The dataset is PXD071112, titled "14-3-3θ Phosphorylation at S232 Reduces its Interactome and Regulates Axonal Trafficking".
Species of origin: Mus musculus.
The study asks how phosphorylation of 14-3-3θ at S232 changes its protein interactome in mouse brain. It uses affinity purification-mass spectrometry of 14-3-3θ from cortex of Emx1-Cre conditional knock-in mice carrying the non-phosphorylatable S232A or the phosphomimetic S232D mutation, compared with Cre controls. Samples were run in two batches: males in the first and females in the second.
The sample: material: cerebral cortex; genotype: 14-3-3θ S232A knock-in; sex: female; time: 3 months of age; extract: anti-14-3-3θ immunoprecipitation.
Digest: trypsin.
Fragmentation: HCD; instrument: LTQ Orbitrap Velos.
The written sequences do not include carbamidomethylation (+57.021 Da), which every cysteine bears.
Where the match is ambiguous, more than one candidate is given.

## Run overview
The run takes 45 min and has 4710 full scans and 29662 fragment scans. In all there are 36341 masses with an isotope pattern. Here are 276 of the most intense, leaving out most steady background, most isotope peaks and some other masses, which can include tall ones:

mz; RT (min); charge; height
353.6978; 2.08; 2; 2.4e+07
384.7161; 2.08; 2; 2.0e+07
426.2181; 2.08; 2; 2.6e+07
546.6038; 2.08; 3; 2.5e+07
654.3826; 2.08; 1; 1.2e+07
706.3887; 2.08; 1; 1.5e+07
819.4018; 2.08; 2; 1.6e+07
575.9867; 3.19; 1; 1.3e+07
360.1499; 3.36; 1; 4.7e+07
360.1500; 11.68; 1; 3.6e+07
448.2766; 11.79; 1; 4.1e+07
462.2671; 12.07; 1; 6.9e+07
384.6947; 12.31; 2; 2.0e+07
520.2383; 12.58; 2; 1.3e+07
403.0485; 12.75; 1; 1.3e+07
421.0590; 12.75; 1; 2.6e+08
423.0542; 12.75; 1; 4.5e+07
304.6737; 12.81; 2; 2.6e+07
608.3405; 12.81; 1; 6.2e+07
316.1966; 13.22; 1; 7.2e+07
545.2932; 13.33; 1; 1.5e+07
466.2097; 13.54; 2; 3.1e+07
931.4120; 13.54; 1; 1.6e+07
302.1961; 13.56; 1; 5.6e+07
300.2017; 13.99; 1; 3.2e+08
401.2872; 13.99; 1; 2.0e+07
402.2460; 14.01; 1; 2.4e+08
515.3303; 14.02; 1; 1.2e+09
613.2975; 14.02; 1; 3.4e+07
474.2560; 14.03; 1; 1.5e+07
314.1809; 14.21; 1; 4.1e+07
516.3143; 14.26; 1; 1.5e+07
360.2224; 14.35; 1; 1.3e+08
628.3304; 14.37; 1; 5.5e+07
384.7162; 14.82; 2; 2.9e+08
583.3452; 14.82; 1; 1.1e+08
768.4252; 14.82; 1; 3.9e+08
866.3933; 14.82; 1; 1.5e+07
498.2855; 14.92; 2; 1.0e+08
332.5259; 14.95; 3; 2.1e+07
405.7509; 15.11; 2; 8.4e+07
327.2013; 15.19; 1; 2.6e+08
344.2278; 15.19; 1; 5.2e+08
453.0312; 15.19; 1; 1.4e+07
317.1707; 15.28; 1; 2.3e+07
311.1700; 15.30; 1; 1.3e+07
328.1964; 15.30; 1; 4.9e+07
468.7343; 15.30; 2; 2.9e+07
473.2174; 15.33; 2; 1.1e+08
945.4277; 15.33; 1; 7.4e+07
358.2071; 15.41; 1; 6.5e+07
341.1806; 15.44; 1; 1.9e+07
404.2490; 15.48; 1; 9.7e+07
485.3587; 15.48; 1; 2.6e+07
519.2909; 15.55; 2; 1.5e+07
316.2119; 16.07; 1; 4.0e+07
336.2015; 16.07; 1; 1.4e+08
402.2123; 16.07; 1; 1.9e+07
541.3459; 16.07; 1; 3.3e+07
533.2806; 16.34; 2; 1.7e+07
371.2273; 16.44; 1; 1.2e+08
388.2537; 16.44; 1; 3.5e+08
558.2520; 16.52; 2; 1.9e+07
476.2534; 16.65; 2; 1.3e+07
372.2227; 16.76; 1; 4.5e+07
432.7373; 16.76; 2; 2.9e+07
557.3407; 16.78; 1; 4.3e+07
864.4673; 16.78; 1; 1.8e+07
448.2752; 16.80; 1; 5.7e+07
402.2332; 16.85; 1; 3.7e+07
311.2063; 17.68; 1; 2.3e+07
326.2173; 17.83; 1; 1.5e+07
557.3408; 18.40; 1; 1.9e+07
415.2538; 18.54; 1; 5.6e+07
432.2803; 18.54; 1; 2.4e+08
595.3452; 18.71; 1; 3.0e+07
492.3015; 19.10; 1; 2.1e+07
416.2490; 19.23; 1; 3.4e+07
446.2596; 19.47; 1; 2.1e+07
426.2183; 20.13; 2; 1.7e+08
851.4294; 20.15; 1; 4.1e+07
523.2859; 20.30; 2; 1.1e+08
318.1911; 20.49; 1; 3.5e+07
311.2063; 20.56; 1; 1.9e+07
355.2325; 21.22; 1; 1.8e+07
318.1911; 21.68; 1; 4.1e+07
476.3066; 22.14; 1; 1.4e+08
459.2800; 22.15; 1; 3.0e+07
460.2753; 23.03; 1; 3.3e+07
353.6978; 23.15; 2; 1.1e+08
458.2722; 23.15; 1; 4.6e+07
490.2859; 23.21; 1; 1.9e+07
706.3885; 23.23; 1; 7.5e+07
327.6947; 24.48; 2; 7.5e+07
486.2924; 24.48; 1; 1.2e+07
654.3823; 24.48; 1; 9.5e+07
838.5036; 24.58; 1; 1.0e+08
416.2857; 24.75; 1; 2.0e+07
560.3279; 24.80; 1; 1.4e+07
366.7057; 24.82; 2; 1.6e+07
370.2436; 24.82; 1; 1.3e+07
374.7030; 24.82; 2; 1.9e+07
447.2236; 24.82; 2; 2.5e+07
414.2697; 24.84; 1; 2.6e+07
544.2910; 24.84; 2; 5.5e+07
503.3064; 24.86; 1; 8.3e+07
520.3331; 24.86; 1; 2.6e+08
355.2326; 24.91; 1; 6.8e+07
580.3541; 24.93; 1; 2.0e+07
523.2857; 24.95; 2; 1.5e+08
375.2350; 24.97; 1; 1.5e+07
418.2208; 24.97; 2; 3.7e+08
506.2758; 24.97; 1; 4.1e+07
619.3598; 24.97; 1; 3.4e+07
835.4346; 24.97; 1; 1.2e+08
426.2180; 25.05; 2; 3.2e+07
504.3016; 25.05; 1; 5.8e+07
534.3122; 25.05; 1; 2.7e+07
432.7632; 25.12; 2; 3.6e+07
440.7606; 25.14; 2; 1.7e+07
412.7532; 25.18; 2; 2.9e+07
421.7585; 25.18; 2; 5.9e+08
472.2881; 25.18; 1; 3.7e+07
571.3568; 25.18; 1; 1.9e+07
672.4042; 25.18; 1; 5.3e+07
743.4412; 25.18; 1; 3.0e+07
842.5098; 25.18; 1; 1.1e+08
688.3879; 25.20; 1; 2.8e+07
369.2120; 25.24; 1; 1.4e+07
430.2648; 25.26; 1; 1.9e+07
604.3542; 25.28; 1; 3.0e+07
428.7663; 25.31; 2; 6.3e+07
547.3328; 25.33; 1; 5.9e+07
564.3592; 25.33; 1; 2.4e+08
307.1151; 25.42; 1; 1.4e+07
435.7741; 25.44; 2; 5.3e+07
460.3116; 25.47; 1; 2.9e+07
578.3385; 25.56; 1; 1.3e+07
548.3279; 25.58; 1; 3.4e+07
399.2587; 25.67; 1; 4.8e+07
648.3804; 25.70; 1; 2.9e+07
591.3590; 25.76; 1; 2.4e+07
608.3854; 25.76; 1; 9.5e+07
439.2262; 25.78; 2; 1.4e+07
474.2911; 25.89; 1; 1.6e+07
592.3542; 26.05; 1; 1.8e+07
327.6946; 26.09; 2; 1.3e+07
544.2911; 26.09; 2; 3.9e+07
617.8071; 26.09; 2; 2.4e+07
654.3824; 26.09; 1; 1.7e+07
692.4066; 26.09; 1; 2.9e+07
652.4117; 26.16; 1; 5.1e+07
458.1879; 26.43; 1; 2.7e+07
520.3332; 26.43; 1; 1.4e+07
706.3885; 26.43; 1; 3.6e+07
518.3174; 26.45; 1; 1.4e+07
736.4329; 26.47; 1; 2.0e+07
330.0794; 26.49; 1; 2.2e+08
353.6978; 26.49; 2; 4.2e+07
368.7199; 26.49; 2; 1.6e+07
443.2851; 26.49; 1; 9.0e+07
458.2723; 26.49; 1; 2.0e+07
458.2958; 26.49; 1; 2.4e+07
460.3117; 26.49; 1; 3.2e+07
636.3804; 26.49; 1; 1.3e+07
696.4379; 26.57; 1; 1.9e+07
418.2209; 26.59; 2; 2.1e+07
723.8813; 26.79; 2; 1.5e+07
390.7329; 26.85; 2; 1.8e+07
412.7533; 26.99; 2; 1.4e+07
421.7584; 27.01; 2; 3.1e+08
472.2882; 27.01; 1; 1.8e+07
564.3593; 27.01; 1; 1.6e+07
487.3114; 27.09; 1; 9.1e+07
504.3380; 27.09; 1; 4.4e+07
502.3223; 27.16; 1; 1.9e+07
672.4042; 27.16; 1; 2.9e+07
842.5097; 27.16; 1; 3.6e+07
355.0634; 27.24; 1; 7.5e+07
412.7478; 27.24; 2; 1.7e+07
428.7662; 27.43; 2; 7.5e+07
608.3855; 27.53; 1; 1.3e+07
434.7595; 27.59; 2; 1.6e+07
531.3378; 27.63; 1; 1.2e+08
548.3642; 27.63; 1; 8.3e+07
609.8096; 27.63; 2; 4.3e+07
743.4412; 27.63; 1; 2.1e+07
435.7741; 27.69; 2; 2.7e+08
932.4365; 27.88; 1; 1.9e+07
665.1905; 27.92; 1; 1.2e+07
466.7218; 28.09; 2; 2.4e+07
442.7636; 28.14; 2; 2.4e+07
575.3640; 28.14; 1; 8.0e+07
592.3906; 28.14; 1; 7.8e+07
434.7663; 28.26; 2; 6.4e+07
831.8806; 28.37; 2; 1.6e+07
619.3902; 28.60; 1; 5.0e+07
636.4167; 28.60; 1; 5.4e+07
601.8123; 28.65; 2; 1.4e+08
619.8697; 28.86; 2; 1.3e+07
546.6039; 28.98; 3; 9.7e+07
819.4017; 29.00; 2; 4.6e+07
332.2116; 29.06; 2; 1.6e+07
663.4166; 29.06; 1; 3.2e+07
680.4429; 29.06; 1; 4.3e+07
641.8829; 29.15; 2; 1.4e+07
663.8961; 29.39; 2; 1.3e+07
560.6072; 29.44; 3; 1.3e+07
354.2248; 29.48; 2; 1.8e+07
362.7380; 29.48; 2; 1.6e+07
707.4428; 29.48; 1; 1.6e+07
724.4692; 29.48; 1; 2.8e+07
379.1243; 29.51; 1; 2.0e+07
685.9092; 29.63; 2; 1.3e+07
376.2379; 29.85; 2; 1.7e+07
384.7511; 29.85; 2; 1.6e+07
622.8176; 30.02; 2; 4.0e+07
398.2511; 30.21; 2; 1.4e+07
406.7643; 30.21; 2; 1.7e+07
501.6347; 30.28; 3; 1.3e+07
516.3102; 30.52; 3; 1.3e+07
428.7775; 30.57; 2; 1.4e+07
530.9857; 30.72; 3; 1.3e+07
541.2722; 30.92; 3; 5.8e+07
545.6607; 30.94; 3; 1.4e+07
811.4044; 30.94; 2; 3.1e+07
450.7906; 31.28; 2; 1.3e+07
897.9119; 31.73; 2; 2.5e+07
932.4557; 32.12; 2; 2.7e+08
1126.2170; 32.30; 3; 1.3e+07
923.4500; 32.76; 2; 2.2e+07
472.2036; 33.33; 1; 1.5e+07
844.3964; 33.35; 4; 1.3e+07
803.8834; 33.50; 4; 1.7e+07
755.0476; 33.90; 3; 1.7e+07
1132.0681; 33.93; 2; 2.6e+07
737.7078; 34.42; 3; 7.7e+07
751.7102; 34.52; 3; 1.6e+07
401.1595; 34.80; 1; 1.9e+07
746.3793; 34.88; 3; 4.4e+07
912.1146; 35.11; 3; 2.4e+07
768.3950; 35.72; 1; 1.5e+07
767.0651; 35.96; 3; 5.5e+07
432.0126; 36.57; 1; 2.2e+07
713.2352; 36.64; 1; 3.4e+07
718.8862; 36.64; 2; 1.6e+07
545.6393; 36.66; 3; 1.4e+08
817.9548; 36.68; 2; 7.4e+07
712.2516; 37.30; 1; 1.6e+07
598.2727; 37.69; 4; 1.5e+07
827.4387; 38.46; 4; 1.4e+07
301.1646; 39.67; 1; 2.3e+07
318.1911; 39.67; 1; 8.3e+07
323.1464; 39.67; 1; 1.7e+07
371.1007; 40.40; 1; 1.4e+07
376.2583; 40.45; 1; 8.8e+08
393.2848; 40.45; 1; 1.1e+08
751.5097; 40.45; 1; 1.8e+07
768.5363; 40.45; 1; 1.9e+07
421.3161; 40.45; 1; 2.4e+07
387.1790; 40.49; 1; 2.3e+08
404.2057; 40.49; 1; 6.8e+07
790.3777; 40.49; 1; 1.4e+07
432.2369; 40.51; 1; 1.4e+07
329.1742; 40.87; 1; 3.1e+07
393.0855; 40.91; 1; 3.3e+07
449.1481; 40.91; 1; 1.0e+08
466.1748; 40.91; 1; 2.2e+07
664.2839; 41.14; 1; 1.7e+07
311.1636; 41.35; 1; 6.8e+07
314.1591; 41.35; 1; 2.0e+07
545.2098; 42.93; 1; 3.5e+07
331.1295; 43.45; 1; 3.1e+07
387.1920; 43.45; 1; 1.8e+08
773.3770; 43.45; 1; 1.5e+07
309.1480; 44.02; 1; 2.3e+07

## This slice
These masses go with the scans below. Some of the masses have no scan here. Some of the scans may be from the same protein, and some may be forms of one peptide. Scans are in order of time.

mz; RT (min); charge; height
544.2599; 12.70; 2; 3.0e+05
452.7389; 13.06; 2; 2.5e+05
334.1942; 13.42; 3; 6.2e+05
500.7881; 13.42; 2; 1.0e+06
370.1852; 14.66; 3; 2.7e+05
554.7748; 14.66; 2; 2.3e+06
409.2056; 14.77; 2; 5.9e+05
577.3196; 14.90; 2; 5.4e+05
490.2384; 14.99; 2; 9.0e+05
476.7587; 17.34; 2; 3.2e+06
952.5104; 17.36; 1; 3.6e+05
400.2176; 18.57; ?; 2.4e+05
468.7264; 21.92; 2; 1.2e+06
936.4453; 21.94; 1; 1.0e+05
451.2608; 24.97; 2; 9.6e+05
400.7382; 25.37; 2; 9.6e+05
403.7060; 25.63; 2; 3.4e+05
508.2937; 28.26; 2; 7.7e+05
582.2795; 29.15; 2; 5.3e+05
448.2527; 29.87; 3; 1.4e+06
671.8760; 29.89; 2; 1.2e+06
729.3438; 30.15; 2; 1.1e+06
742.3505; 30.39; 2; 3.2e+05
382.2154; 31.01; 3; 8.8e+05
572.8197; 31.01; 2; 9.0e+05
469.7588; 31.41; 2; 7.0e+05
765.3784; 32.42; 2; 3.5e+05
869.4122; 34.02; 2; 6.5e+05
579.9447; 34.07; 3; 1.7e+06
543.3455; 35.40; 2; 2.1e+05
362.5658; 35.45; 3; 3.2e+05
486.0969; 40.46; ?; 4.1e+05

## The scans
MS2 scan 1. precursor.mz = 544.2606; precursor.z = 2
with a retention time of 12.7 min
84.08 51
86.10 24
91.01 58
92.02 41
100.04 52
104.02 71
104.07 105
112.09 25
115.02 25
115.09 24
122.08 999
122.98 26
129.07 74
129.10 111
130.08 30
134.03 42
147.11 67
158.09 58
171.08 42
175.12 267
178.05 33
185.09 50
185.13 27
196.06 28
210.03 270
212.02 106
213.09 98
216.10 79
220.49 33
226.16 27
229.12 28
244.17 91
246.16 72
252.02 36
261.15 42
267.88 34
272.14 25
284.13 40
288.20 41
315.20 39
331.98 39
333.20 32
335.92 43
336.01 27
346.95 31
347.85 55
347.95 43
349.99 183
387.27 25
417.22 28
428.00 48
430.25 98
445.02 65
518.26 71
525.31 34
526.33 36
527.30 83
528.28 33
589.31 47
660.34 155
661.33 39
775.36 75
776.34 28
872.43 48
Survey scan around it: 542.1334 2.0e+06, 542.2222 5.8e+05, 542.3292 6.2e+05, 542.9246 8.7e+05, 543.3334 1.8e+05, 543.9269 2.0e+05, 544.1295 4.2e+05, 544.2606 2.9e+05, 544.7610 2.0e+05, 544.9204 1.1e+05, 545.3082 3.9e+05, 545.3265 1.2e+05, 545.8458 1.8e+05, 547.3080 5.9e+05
Peptide: TNPDAATQNR (99%)
Protein: Gamma-aminobutyric acid type B receptor subunit 2 (Gabbr2, Q80T41)
Peak identities: Imm-R-NH3 = 112.09 | y1-NH3 = 158.09 | y1 = 175.12 | b2 = 216.10 | y2-NH3 = 272.14 | y3 = 417.22 | y4 = 518.26 | y5 = 589.31 | y6 = 660.34 | y7 = 775.36 | y8 = 872.43

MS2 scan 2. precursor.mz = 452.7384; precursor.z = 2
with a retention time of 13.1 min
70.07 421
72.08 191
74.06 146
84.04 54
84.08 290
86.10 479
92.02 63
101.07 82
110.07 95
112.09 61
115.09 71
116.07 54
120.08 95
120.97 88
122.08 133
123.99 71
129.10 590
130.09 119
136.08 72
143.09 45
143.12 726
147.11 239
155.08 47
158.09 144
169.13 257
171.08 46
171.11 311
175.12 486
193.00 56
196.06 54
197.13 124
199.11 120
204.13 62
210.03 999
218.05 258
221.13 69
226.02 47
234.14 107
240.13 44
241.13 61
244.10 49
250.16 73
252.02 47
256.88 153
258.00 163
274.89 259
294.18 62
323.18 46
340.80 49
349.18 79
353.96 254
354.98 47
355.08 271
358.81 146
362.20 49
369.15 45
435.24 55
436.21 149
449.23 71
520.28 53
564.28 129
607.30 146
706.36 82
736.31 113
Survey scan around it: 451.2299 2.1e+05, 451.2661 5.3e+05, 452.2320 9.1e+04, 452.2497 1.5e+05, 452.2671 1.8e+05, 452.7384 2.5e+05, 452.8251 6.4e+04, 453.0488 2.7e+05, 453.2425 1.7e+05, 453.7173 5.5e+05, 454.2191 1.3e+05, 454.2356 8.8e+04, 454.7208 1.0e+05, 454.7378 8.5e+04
Peptide: TPVSASGASK (99%)
Protein: Microtubule-associated serine/threonine-protein kinase 1 (Mast1, Q9R1L5)
Peak identities: Imm-P = 70.07 | Imm-V = 72.08 | a1 = 74.06 | Imm-K-NH3 = 84.08 | y1-H2O = 129.10 | y1-NH3 = 130.09 | y1 = 147.11 | a2 = 171.11 | b2 = 199.11 | y2 = 234.14 | y4 = 362.20 | y5 = 449.23 | y6 = 520.28 | y7 = 607.30

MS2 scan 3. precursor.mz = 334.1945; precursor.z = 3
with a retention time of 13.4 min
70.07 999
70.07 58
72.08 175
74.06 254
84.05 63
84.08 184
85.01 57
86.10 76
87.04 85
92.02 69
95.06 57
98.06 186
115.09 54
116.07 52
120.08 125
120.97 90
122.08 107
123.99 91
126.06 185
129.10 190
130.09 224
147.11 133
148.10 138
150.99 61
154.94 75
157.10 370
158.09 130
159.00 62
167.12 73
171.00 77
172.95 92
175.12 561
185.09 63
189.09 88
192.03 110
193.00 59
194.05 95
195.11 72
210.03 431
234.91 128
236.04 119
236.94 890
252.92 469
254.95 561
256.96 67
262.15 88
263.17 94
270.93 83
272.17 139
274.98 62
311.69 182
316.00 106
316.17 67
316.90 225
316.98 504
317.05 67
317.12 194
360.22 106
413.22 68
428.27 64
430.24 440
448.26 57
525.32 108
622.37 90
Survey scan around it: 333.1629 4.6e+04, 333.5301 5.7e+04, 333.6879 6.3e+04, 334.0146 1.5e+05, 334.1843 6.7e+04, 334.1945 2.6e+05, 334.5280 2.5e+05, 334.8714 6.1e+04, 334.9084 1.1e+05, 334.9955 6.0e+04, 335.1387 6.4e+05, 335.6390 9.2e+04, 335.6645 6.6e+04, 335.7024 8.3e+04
Peptide: SPPPPPPRR (98%)
Protein: SRC kinase signaling inhibitor 1 (Srcin1, Q9QWI6)
Peak identities: Imm-P = 70.07 | a2 = 157.10 | y1-NH3 = 158.09 | y1 = 175.12 | b2 = 185.09 | y4^2 = 263.17 | y5^2 = 311.69 | y6^2 = 360.22 | y3 = 428.27 | int(PPPR) = 448.26 | y4 = 525.32 | y5 = 622.37

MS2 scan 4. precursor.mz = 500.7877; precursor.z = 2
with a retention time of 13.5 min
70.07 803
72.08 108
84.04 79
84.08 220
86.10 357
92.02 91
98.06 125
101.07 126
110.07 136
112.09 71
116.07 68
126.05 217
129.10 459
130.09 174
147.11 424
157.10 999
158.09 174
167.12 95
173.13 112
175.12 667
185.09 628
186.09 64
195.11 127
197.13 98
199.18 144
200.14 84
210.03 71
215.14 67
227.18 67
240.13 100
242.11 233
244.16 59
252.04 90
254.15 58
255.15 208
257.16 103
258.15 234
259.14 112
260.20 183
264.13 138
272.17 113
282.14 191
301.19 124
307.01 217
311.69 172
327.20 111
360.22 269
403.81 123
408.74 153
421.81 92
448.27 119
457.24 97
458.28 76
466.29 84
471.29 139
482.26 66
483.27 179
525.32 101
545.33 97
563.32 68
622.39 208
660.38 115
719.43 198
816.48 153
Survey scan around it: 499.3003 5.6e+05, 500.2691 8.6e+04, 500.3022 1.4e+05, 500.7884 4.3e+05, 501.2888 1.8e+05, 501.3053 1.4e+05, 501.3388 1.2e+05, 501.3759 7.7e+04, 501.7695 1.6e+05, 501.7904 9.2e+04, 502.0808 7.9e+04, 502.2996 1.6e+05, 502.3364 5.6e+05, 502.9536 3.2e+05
Same neutral mass as scan 3, in a different charge state and at about the same time. Recurring here: scan 3's b2, y1, y4, y5^2 and y6^2.
Peptide: SPPPPPPRR (95%)
Protein: SRC kinase signaling inhibitor 1 (Srcin1, Q9QWI6)
Peak identities: Imm-P = 70.07 | Imm-R-NH3 = 112.09 | a2 = 157.10 | y1-NH3 = 158.09 | int(PP-CO) = 167.12 | y1 = 175.12 | b2 = 185.09 | int(PP) = 195.11 | a3 = 254.15 | b3-H2O = 264.13 | b3 = 282.14 | y5^2 = 311.69 | y6^2 = 360.22 | y7^2 = 408.74 | int(PPPR) = 448.27 | y4 = 525.32 | y5 = 622.39 | y6 = 719.43 | y7 = 816.48

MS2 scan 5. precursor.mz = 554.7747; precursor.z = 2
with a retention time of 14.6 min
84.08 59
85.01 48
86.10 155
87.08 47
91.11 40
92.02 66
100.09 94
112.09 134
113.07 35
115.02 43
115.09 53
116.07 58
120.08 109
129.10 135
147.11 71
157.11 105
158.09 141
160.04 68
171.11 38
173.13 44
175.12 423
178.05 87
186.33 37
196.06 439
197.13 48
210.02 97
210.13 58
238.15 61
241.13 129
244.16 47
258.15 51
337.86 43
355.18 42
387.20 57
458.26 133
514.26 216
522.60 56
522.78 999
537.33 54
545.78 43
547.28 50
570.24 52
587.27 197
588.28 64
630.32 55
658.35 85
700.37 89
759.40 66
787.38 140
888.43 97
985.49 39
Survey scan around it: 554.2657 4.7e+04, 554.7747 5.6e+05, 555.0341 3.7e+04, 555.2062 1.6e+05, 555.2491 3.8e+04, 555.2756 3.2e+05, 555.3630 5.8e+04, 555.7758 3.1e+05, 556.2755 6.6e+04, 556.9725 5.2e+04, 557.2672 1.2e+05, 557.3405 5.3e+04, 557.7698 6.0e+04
Peptide: RTEAELSM(ox)R (99%)
Protein: a variant or close relative of SRC kinase signaling inhibitor 1 (Srcin1, Q9QWI6)
Peak identities: Imm-L/I = 86.10 | Imm-R-NH3 = 112.09 | y1-H2O = 157.11 | y1-NH3 = 158.09 | y1 = 175.12 | b2-NH3 = 241.13 | b2 = 258.15 | b3 = 387.20 | prec-CH4SO^2 = 522.78 | prec-H2O^2 = 545.78 | b5 = 587.27 | y6-CH4SO = 658.35 | b6 = 700.37 | a7 = 759.40 | b7 = 787.38 | y8-CH4SO = 888.43

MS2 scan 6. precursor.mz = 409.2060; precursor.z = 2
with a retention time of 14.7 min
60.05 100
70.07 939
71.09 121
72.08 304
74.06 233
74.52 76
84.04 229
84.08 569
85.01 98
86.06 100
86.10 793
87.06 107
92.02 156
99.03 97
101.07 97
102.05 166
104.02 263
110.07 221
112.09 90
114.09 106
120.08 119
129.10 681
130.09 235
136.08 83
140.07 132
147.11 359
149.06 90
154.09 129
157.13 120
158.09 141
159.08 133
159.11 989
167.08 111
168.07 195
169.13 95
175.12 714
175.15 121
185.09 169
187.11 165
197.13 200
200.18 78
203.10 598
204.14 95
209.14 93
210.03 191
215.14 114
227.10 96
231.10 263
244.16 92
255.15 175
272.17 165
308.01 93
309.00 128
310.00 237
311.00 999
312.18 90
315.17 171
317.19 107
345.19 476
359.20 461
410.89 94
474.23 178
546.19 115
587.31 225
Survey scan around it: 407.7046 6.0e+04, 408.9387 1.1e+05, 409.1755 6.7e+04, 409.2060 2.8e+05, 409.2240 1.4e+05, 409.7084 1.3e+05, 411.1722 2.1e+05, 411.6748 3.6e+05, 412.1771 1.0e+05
Peptide: TELDSPR (99%)
Protein: Tenascin-R (Tnr, Q8BYI9) (or a close relative)
Peak identities: Imm-S = 60.05 | Imm-P = 70.07 | a1 = 74.06 | Imm-E-H2O = 84.04 | Imm-L/I = 86.10 | Imm-E = 102.05 | Imm-R-NH3 = 112.09 | y1-NH3 = 158.09 | y1 = 175.12 | a2 = 203.10 | b2 = 231.10 | y2-NH3 = 255.15 | y2 = 272.17 | y3 = 359.20 | y4 = 474.23 | y5 = 587.31

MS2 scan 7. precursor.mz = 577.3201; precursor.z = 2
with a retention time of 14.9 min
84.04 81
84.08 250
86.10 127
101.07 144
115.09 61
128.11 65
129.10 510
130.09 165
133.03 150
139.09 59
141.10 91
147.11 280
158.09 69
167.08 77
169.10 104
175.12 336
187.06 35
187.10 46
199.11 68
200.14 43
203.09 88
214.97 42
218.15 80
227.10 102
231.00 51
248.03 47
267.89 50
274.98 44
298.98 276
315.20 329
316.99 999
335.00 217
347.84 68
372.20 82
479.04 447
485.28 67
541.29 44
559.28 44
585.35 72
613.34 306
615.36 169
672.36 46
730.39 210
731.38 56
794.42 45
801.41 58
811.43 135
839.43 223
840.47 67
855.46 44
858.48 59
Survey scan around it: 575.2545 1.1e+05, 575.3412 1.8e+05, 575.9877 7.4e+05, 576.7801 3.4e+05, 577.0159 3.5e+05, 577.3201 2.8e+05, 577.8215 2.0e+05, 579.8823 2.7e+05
Peptide: RSQLQPEPAK (99%)
Protein: ERC protein 2 (Erc2, Q6PH08)
Peak identities: Imm-E-H2O = 84.04 | Imm-K-NH3 = 84.08 | Imm-L/I = 86.10 | Imm-Q = 101.07 | y1-H2O = 129.10 | y1-NH3 = 130.09 | y1 = 147.11 | y2 = 218.15 | y3 = 315.20 | b3 = 372.20 | b4 = 485.28 | y5 = 541.29 | a5 = 585.35 | b5 = 613.34 | a7 = 811.43 | b7 = 839.43

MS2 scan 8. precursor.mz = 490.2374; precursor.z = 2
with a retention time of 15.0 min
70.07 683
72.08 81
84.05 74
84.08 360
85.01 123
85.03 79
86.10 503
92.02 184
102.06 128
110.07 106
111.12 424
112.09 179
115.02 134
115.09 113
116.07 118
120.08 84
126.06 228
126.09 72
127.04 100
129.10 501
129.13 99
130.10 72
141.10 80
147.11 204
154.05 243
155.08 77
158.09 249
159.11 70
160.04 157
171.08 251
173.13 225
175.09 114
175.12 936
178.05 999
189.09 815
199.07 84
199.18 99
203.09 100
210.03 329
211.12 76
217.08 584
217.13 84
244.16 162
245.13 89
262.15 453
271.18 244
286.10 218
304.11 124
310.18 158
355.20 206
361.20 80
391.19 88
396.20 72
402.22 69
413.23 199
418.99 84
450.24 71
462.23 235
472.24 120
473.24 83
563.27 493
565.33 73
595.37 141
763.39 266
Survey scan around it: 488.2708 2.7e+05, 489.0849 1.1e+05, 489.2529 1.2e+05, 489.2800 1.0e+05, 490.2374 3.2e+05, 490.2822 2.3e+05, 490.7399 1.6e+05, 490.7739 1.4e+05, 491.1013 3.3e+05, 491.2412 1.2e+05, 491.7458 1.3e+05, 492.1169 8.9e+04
Peptide: SESLTAESR (99%)
Protein: HECT-type E3 ubiquitin transferase (Herc1, E9PZP8)
Peak identities: Imm-E-H2O = 84.05 | Imm-L/I = 86.10 | Imm-E = 102.06 | Imm-R-NH3 = 112.09 | y1-NH3 = 158.09 | y1 = 175.12 | a2 = 189.09 | b2-H2O = 199.07 | b2 = 217.08 | y2-NH3 = 245.13 | y2 = 262.15 | b3-H2O = 286.10 | b3 = 304.11 | y3 = 391.19 | y4 = 462.23 | y5 = 563.27 | y7 = 763.39

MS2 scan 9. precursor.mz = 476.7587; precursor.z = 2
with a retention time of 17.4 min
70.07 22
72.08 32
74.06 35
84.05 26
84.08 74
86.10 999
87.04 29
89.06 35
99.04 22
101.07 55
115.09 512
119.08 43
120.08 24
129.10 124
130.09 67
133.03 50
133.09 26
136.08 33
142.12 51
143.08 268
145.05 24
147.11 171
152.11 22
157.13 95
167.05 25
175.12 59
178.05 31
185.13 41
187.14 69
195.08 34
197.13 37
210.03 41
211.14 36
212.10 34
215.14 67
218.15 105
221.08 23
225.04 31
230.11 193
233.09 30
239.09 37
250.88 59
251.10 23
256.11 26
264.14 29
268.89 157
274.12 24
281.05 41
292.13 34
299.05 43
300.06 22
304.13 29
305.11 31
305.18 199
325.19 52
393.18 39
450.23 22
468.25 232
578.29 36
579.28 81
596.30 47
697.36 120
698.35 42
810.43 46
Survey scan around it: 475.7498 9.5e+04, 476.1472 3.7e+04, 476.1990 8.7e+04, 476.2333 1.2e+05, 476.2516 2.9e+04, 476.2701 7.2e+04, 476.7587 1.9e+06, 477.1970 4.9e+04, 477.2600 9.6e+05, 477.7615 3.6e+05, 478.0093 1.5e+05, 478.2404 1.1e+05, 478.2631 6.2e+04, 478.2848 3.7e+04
Peptide: AALTQYSAK (99%)
Protein: SRC kinase signaling inhibitor 1 (Srcin1, Q9QWI6)
Peak identities: Imm-T = 74.06 | Imm-Q-NH3 = 84.05 | Imm-K-NH3 = 84.08 | Imm-L/I = 86.10 | Imm-Q = 101.07 | a2 = 115.09 | y1-H2O = 129.10 | y1-NH3 = 130.09 | Imm-Y = 136.08 | b2 = 143.08 | y1 = 147.11 | int(AL-CO) = 157.13 | int(AL) = 185.13 | int(LT-CO) = 187.14 | int(LT-H2O) = 197.13 | int(TQ-H2O) = 212.10 | int(LT) = 215.14 | y2 = 218.15 | int(TQ) = 230.11 | int(QY) = 292.13 | y3 = 305.18 | int(TQY) = 393.18 | y4 = 468.25 | y5-H2O = 578.29 | y5-NH3 = 579.28 | y5 = 596.30 | y6 = 697.36 | y7 = 810.43

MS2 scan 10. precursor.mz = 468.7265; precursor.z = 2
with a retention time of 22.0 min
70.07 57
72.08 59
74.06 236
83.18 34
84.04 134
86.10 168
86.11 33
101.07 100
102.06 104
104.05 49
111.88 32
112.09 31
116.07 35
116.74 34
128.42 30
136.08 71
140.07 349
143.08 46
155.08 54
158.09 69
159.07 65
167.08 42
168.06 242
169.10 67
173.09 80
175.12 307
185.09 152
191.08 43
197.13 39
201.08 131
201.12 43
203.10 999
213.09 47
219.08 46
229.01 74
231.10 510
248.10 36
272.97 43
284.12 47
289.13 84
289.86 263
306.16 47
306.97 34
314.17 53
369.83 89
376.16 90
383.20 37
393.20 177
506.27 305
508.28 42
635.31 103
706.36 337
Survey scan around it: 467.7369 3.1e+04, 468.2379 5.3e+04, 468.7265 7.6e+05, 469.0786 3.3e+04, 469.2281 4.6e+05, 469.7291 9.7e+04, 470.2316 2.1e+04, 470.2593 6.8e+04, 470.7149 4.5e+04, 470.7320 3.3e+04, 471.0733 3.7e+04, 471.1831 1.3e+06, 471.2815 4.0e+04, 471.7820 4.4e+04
Peptide: TEAELSMR (99%)
Protein: a variant or close relative of SRC kinase signaling inhibitor 1 (Srcin1, Q9QWI6)
Peak identities: a1 = 74.06 | Imm-E-H2O = 84.04 | Imm-L/I = 86.10 | Imm-E = 102.06 | Imm-M = 104.05 | Imm-R-NH3 = 112.09 | y1-NH3 = 158.09 | y1 = 175.12 | int(LS) = 201.12 | a2 = 203.10 | b2-H2O = 213.09 | b2 = 231.10 | b3-H2O = 284.12 | y2-NH3 = 289.13 | y2 = 306.16 | y3-NH3 = 376.16 | y3 = 393.20 | y4 = 506.27 | y5 = 635.31 | y6 = 706.36

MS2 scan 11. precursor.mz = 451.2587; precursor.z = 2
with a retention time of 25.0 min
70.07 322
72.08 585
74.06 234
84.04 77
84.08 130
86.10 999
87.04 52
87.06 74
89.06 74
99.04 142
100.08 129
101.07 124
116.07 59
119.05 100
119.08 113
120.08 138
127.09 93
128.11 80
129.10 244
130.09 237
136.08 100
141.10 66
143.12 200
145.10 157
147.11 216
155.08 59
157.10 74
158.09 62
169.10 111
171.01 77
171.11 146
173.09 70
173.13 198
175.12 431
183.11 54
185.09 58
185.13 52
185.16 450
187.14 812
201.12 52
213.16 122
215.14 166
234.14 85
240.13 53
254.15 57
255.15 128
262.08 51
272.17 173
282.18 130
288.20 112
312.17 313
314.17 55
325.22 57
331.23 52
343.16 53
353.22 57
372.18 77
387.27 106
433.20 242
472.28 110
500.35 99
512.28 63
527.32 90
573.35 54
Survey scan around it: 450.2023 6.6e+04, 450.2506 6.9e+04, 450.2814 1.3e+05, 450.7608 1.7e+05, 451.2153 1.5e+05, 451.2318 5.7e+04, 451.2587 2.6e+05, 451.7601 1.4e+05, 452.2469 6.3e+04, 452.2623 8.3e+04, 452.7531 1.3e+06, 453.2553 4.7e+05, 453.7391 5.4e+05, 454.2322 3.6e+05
Peptide: ATNDLVLR (95%)
Protein: Microtubule-associated serine/threonine-protein kinase 1 (Mast1, Q9R1L5)
Peak identities: Imm-V = 72.08 | Imm-T = 74.06 | Imm-L/I = 86.10 | Imm-N = 87.06 | a2 = 145.10 | b2-H2O = 155.08 | y1-NH3 = 158.09 | b2 = 173.09 | y1 = 175.12 | y2 = 288.20 | y3 = 387.27 | y4 = 500.35

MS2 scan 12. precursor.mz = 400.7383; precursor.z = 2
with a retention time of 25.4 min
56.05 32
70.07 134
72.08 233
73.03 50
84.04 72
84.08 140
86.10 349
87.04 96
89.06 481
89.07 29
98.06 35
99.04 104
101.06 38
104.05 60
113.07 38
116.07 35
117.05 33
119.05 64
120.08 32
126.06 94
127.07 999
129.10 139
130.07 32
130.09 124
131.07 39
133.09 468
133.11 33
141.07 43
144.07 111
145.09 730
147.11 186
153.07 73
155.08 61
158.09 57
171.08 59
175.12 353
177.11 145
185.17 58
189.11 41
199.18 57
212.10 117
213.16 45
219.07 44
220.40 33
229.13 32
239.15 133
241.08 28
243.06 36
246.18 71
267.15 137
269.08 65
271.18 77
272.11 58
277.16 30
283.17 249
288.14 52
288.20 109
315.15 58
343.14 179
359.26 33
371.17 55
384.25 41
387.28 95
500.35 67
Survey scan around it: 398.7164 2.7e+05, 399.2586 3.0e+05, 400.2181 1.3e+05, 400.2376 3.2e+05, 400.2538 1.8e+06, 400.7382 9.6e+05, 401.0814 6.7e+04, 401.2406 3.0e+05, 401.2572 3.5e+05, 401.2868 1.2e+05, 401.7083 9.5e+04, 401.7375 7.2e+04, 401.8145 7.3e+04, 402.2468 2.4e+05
Peptide: (+26)-AGGMVLVK (75%)
Protein: SRC kinase signaling inhibitor 1 (Srcin1, Q9QWI6), if the peptide is right
Peak identities: a1 = 70.07 | Imm-V = 72.08 | Imm-K-NH3 = 84.08 | Imm-L/I = 86.10 | b1 = 98.06 | Imm-M = 104.05 | y1-H2O = 129.10 | y1-NH3 = 130.09 | y1 = 147.11 | b2 = 155.08 | b3 = 212.10 | y2 = 246.18 | int(GMV) = 288.14 | a4 = 315.15 | b4 = 343.14 | y3 = 359.26

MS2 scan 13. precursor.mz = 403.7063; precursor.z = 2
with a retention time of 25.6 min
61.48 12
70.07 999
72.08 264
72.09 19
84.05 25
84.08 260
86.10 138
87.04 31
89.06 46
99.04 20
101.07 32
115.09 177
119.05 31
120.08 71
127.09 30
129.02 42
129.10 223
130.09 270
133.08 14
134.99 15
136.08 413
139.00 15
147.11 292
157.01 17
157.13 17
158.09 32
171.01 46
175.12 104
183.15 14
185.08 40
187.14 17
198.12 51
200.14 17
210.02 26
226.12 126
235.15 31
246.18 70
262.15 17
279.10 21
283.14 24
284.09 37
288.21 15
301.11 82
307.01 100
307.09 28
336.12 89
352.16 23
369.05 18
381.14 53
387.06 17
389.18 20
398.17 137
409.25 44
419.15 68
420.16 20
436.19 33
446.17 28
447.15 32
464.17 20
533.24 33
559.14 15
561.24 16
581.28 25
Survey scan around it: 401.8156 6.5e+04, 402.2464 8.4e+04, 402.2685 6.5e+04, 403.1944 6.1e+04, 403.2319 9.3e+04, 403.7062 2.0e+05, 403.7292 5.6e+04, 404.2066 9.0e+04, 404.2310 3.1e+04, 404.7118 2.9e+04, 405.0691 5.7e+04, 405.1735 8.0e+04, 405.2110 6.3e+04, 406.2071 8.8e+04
Peptide: PQGDYVK (90%)
Protein: Disintegrin and metalloproteinase domain-containing protein 22 (Adam22, Q9R1V6)
Peak identities: Imm-P = 70.07 | Imm-V = 72.08 | Imm-Q-NH3 = 84.05 | Imm-K-NH3 = 84.08 | Imm-Q = 101.07 | y1-H2O = 129.10 | y1-NH3 = 130.09 | Imm-Y = 136.08 | y1 = 147.11 | a2 = 198.12 | b2 = 226.12 | y2 = 246.18 | b3 = 283.14 | int(QGD) = 301.11 | b4-NH3 = 381.14 | b4 = 398.17 | y3 = 409.25 | a5 = 533.24 | b5 = 561.24

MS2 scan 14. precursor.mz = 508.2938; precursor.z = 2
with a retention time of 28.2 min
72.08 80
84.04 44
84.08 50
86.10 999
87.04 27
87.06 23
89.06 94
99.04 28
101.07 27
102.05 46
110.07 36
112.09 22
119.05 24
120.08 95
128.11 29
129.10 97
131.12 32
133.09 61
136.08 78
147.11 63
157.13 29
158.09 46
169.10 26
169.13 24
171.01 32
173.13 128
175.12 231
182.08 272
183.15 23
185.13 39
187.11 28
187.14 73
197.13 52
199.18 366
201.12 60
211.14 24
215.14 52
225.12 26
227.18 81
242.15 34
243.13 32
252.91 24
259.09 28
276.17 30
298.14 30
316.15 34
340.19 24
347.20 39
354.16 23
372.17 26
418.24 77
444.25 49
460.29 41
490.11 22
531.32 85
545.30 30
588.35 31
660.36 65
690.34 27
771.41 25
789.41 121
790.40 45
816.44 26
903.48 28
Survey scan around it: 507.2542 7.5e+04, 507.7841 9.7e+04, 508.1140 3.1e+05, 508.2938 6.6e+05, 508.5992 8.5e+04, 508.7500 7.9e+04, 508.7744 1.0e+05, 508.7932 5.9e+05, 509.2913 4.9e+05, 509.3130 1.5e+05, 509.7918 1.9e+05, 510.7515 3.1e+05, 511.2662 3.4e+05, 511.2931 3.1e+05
Peptide: LIEELAATR (99%)
Protein: HECT-type E3 ubiquitin transferase (Herc1, E9PZP8)
Peak identities: Imm-E-H2O = 84.04 | Imm-L/I = 86.10 | Imm-E = 102.05 | Imm-R-NH3 = 112.09 | int(LA-CO) = 157.13 | y1-NH3 = 158.09 | y1 = 175.12 | int(LA) = 185.13 | a2 = 199.18 | int(IE-CO) = 215.14 | int(IE-H2O) = 225.12 | b2 = 227.18 | int(IE) = 243.13 | y2 = 276.17 | y3 = 347.20 | y4 = 418.24 | y5 = 531.32 | y6 = 660.36 | y7-H2O = 771.41 | y7 = 789.41

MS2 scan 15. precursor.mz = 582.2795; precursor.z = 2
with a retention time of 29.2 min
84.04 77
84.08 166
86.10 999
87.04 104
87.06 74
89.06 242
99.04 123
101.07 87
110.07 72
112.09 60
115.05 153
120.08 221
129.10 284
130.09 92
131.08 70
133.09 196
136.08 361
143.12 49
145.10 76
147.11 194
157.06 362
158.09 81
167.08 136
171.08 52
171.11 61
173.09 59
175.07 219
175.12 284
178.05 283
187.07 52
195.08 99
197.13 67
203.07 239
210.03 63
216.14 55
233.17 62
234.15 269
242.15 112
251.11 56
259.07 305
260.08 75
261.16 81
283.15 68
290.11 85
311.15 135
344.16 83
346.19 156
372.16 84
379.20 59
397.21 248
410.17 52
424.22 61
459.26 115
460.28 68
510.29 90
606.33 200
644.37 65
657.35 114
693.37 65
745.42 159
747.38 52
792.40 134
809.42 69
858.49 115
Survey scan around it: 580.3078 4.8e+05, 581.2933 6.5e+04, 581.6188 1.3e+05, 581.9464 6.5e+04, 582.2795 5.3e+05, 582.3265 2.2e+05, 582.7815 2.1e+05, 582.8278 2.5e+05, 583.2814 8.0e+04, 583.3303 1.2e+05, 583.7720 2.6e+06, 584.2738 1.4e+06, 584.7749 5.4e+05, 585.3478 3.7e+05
Peptide: (pyro)-QM(ox)IGEFLGNR (99%)
Protein: IQ motif and SEC7 domain-containing protein 1 (Iqsec1, Q8R0S2) (or a close relative)
Peak identities: a1 = 84.04 | Imm-L/I = 86.10 | Imm-N = 87.06 | Imm-Q = 101.07 | Imm-R-NH3 = 112.09 | Imm-F = 120.08 | y1-NH3 = 158.09 | y1 = 175.12 | b2-CH4SO = 195.08 | b2 = 259.07 | a3 = 344.16 | y3 = 346.19 | b3 = 372.16 | y4 = 459.26 | y5 = 606.33 | y7 = 792.40

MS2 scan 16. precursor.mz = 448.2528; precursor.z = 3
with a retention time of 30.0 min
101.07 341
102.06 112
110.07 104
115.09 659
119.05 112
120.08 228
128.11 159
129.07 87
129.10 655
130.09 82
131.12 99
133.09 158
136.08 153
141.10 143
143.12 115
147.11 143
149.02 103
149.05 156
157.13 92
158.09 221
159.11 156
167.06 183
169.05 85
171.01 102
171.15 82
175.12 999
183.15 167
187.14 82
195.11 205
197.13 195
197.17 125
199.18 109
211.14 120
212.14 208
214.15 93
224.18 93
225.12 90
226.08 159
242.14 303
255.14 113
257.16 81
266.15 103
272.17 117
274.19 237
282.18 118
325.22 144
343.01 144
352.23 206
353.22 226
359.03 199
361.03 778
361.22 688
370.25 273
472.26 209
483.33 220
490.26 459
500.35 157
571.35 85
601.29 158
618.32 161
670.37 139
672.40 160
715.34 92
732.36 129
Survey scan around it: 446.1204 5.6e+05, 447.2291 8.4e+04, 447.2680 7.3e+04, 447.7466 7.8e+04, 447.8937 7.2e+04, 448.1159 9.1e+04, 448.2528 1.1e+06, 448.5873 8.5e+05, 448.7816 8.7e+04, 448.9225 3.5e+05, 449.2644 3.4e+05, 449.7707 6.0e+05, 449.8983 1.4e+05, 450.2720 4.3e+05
Peptide: KLQLQNQESVR (99%)
Protein: a variant or close relative of SRC kinase signaling inhibitor 1 (Srcin1, Q9QWI6)
Peak identities: Imm-Q = 101.07 | Imm-E = 102.06 | y1-NH3 = 158.09 | y1 = 175.12 | b2-H2O = 224.18 | y2-NH3 = 257.16 | y2 = 274.19 | b3-H2O = 352.23 | b3-NH3 = 353.22 | y3 = 361.22 | b3 = 370.25 | y4-H2O = 472.26 | b4 = 483.33 | y4 = 490.26 | y5-NH3 = 601.29 | y5 = 618.32 | y6-NH3 = 715.34 | y6 = 732.36

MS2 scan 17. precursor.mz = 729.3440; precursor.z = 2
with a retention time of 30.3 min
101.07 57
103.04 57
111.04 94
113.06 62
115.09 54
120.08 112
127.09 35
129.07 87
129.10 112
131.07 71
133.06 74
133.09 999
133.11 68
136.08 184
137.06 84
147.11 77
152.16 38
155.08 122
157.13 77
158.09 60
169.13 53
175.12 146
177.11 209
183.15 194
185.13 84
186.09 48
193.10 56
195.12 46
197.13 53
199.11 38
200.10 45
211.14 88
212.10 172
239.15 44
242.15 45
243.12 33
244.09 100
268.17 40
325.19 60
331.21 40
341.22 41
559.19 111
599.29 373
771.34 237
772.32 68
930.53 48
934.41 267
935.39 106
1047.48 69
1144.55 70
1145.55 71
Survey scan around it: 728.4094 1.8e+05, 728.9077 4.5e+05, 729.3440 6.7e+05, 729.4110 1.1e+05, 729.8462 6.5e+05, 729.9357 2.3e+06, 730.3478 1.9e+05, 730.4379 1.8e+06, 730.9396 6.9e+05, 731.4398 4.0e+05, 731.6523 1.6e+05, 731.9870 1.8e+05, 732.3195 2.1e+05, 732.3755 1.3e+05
Peptide: AGAGGPLYGDGYGFR (99%)
Protein: a variant or close relative of SRC kinase signaling inhibitor 1 (Srcin1, Q9QWI6)
Peak identities: a2 = 101.07 | Imm-F = 120.08 | b2 = 129.07 | Imm-Y = 136.08 | y1-NH3 = 158.09 | y1 = 175.12 | int(GAG) = 186.09 | b3 = 200.10 | int(GGP) = 212.10 | int(GPL) = 268.17 | y5 = 599.29 | y7 = 771.34 | y8 = 934.41 | y9 = 1047.48 | y10 = 1144.55 | y10+i = 1145.55

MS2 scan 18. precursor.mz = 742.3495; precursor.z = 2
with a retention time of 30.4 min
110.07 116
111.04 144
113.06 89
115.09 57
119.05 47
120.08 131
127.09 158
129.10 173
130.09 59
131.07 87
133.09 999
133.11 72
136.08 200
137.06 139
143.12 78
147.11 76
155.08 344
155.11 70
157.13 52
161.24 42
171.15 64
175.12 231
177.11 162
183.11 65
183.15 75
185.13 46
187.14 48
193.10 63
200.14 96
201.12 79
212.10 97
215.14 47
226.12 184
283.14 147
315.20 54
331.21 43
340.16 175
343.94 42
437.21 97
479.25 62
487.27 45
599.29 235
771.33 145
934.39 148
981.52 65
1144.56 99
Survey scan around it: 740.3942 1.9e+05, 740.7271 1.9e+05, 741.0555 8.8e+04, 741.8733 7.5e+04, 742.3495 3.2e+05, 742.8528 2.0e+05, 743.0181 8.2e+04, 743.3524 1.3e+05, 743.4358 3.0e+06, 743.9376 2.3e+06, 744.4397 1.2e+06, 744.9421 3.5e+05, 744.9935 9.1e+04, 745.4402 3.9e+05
Against scan 17, this peptide measures about 26.01 Da heavier. Recurring here: that scan's y1, y5, y7, y8 and y10. Shifted by that mass: that scan's b2 to 155.08, b3 to 226.12.
Peptide: (+26)-AGAGGPLYGDGYGFR (90%)
Protein: a variant or close relative of SRC kinase signaling inhibitor 1 (Srcin1, Q9QWI6)
Peak identities: Imm-F = 120.08 | a2 = 127.09 | Imm-Y = 136.08 | b2 = 155.08 | y1 = 175.12 | int(GGP) = 212.10 | b3 = 226.12 | b4 = 283.14 | b5 = 340.16 | b6 = 437.21 | y5 = 599.29 | y7 = 771.33 | y8 = 934.39 | y10 = 1144.56

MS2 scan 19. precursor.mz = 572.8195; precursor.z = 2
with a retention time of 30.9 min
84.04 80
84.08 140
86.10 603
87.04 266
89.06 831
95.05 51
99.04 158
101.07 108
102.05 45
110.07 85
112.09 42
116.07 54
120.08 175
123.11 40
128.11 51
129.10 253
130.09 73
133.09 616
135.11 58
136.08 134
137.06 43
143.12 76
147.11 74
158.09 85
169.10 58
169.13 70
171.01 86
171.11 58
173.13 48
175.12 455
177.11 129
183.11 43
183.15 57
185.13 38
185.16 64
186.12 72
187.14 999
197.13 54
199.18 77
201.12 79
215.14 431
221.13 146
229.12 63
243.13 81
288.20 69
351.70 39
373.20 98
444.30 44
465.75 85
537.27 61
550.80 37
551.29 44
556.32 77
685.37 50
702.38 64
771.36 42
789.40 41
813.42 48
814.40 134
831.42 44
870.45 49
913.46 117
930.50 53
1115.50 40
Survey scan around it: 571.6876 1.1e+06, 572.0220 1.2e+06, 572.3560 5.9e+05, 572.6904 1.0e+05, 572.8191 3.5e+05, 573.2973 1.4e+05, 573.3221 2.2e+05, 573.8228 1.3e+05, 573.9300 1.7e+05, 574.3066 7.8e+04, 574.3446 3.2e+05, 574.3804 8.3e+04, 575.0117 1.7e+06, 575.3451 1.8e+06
Peptide: TLVEEERLR (99%)
Protein: SRC kinase signaling inhibitor 1 (Srcin1, Q9QWI6)
Peak identities: Imm-E-H2O = 84.04 | Imm-L/I = 86.10 | Imm-E = 102.05 | Imm-R-NH3 = 112.09 | y1-NH3 = 158.09 | y1 = 175.12 | a2 = 187.14 | b2-H2O = 197.13 | int(VE-CO) = 201.12 | b2 = 215.14 | int(VE) = 229.12 | y2 = 288.20 | y5^2 = 351.70 | y3 = 444.30 | y7^2 = 465.75 | y4-NH3 = 556.32 | y5-NH3 = 685.37 | y5 = 702.38 | y6-H2O = 813.42 | y6-NH3 = 814.40 | y6 = 831.42 | y7-NH3 = 913.46 | y7 = 930.50

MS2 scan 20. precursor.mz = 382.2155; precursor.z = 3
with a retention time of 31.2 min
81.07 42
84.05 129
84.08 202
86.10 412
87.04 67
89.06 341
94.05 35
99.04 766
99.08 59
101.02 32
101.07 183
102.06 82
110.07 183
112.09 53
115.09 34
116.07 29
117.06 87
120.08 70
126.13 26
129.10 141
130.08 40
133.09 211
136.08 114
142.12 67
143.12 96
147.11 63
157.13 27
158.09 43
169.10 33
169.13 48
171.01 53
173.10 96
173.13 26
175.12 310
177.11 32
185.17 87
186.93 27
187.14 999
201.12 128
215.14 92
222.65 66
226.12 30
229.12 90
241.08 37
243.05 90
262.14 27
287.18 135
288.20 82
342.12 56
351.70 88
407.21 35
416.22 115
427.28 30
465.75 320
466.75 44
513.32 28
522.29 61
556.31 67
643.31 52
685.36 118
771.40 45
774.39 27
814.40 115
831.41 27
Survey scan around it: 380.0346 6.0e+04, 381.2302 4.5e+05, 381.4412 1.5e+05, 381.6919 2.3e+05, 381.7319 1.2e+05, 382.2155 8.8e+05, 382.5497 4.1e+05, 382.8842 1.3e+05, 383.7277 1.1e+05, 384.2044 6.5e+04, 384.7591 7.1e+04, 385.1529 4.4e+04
The same neutral mass as scan 19, at another charge and at about the same time. Shared peaks include that scan's b2, y1, y2, y5^2 and y7^2.
Peptide: TLVEEERLR (99%)
Protein: SRC kinase signaling inhibitor 1 (Srcin1, Q9QWI6)
Peak identities: Imm-E-H2O = 84.05 | Imm-L/I = 86.10 | Imm-E = 102.06 | Imm-R-NH3 = 112.09 | y1-NH3 = 158.09 | y1 = 175.12 | a2 = 187.14 | int(VE-CO) = 201.12 | b2 = 215.14 | y3^2 = 222.65 | int(VE) = 229.12 | y4^2 = 287.18 | y2 = 288.20 | y5^2 = 351.70 | y6-H2O^2 = 407.21 | y6^2 = 416.22 | y3-NH3 = 427.28 | y7^2 = 465.75 | y8^2 = 522.29 | y4-NH3 = 556.31 | y5-NH3 = 685.36 | y6-NH3 = 814.40

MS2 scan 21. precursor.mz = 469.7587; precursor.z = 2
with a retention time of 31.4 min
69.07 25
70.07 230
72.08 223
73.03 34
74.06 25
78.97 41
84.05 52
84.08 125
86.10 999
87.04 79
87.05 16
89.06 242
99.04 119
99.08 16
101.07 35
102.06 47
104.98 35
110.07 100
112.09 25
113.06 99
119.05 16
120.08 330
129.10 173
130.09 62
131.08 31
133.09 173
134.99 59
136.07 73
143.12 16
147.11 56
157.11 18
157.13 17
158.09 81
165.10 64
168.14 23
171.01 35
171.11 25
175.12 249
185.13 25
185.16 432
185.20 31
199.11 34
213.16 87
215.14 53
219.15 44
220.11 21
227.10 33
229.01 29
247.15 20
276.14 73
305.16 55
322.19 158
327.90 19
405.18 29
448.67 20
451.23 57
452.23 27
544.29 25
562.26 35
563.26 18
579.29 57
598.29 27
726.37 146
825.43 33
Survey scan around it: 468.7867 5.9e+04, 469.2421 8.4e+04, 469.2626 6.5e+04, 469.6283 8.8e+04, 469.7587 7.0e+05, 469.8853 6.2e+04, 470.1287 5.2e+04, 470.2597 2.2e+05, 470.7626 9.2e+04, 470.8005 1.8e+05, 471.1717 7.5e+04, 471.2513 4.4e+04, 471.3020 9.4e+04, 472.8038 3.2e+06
Peptide: IVFQEFR (99%)
Protein: Myosin-10 (Myh10, Q61879) (or a close relative)
Peak identities: Imm-V = 72.08 | Imm-E-H2O = 84.05 | Imm-L/I = 86.10 | Imm-Q = 101.07 | Imm-E = 102.06 | Imm-R-NH3 = 112.09 | Imm-F = 120.08 | y1-NH3 = 158.09 | y1 = 175.12 | a2 = 185.16 | b2 = 213.16 | int(VF-CO) = 219.15 | int(VF) = 247.15 | int(FQ) = 276.14 | y2-NH3 = 305.16 | y2 = 322.19 | int(FQE) = 405.18 | y3 = 451.23 | y4-NH3 = 562.26 | y4 = 579.29 | y5 = 726.37 | y6 = 825.43

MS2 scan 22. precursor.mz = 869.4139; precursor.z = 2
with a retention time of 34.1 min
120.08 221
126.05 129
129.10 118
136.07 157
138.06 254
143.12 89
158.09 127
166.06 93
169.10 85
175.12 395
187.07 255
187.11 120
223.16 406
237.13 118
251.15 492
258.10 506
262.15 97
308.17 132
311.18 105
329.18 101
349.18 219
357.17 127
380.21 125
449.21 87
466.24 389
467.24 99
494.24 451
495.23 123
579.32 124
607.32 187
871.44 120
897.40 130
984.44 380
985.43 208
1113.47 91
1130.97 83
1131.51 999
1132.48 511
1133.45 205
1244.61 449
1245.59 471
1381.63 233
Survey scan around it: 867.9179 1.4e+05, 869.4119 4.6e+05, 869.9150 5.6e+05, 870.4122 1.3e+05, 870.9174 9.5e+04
Peptide: ADAVHLFSGSQFESSR (99%)
Protein: Disintegrin and metalloproteinase domain-containing protein 22 (Adam22, Q9R1V6)
Peak identities: Imm-F = 120.08 | y1-NH3 = 158.09 | y1 = 175.12 | b2 = 187.07 | int(HL-CO) = 223.16 | int(HL) = 251.15 | b3 = 258.10 | y2 = 262.15 | int(AVH) = 308.17 | y3 = 349.18 | y8^2 = 449.21 | a5 = 466.24 | b5 = 494.24 | b6 = 607.32 | y8 = 897.40 | y9 = 984.44 | y10-H2O = 1113.47 | y10 = 1131.51 | y11 = 1244.61 | y12 = 1381.63

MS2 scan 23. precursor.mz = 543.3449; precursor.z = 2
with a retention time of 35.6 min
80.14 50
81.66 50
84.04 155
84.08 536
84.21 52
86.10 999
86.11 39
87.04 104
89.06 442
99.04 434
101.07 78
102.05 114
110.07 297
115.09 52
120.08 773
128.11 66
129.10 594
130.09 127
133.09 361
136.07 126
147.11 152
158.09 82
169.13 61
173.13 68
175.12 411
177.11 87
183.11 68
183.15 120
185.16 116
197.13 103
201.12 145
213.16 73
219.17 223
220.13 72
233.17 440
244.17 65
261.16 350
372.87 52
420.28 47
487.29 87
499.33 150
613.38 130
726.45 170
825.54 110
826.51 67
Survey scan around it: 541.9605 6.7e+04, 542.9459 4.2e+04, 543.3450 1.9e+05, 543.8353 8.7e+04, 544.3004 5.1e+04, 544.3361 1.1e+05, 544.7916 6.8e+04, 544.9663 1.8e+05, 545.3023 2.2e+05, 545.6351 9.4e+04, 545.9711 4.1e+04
Peptide: FLVLNPVKR (99%)
Protein: MAP/microtubule affinity-regulating kinase 3 (Mark3, Q03141)
Peak identities: Imm-K-NH3 = 84.08 | Imm-L/I = 86.10 | Imm-F = 120.08 | y1-NH3 = 158.09 | int(PV-CO) = 169.13 | y1 = 175.12 | int(LV-CO) = 185.16 | int(PV) = 197.13 | int(LV) = 213.16 | a2 = 233.17 | b2 = 261.16 | y4 = 499.33 | y5 = 613.38 | y6 = 726.45 | y7 = 825.54

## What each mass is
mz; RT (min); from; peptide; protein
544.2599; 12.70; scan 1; TNPDAATQNR; Gabbr2
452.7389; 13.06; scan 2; TPVSASGASK; Mast1
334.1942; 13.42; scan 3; SPPPPPPRR; Srcin1
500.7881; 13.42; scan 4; SPPPPPPRR; Srcin1
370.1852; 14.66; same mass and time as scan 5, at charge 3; RTEAELSM(ox)R; a variant or close relative of Srcin1
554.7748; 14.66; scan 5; RTEAELSM(ox)R; a variant or close relative of Srcin1
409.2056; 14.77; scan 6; TELDSPR; Tnr (or a close relative)
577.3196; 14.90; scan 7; RSQLQPEPAK; Erc2
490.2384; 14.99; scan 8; SESLTAESR; Herc1
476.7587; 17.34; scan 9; AALTQYSAK; Srcin1
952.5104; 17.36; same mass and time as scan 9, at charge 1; AALTQYSAK; Srcin1
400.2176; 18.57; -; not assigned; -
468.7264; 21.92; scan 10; TEAELSMR; a variant or close relative of Srcin1
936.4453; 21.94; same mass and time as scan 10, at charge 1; TEAELSMR; a variant or close relative of Srcin1
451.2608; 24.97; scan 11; ATNDLVLR; Mast1
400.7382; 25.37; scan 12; (+26)-AGGMVLVK (uncertain); Srcin1, if the peptide is right
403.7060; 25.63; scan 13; PQGDYVK; Adam22
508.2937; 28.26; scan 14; LIEELAATR; Herc1
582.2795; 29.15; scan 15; (pyro)-QM(ox)IGEFLGNR; Iqsec1 (or a close relative)
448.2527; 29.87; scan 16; KLQLQNQESVR; a variant or close relative of Srcin1
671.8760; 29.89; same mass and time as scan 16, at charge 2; KLQLQNQESVR; a variant or close relative of Srcin1
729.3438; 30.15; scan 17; AGAGGPLYGDGYGFR; a variant or close relative of Srcin1
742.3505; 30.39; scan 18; (+26)-AGAGGPLYGDGYGFR; a variant or close relative of Srcin1
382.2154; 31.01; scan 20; TLVEEERLR; Srcin1
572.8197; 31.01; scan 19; TLVEEERLR; Srcin1
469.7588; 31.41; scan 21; IVFQEFR; Myh10 (or a close relative)
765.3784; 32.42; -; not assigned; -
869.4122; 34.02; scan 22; ADAVHLFSGSQFESSR; Adam22
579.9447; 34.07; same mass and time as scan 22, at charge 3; ADAVHLFSGSQFESSR; Adam22
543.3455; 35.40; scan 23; FLVLNPVKR; Mark3
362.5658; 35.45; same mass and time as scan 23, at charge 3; FLVLNPVKR; Mark3
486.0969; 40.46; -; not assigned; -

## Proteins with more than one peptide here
- Scans 2 and 11: 2 peptides of Microtubule-associated serine/threonine-protein kinase 1 (Mast1, Q9R1L5). These scans cover residues 730-739 and 880-887 of its 1570 residues.
- Scans 3, 4, 5, 9, 10, 16, 17, 18, 19 and 20: 7 peptides of SRC kinase signaling inhibitor 1 (Srcin1, Q9QWI6) or of its close relatives. Scan 12 may belong here too.
- Scans 8 and 14: 2 peptides of HECT-type E3 ubiquitin transferase (Herc1, E9PZP8). These scans cover residues 658-666 and 1489-1497 of its 4859 residues.
- Scans 13 and 22: 2 peptides of Disintegrin and metalloproteinase domain-containing protein 22 (Adam22, Q9R1V6). These scans cover residues 322-337 and 768-774 of its 904 residues.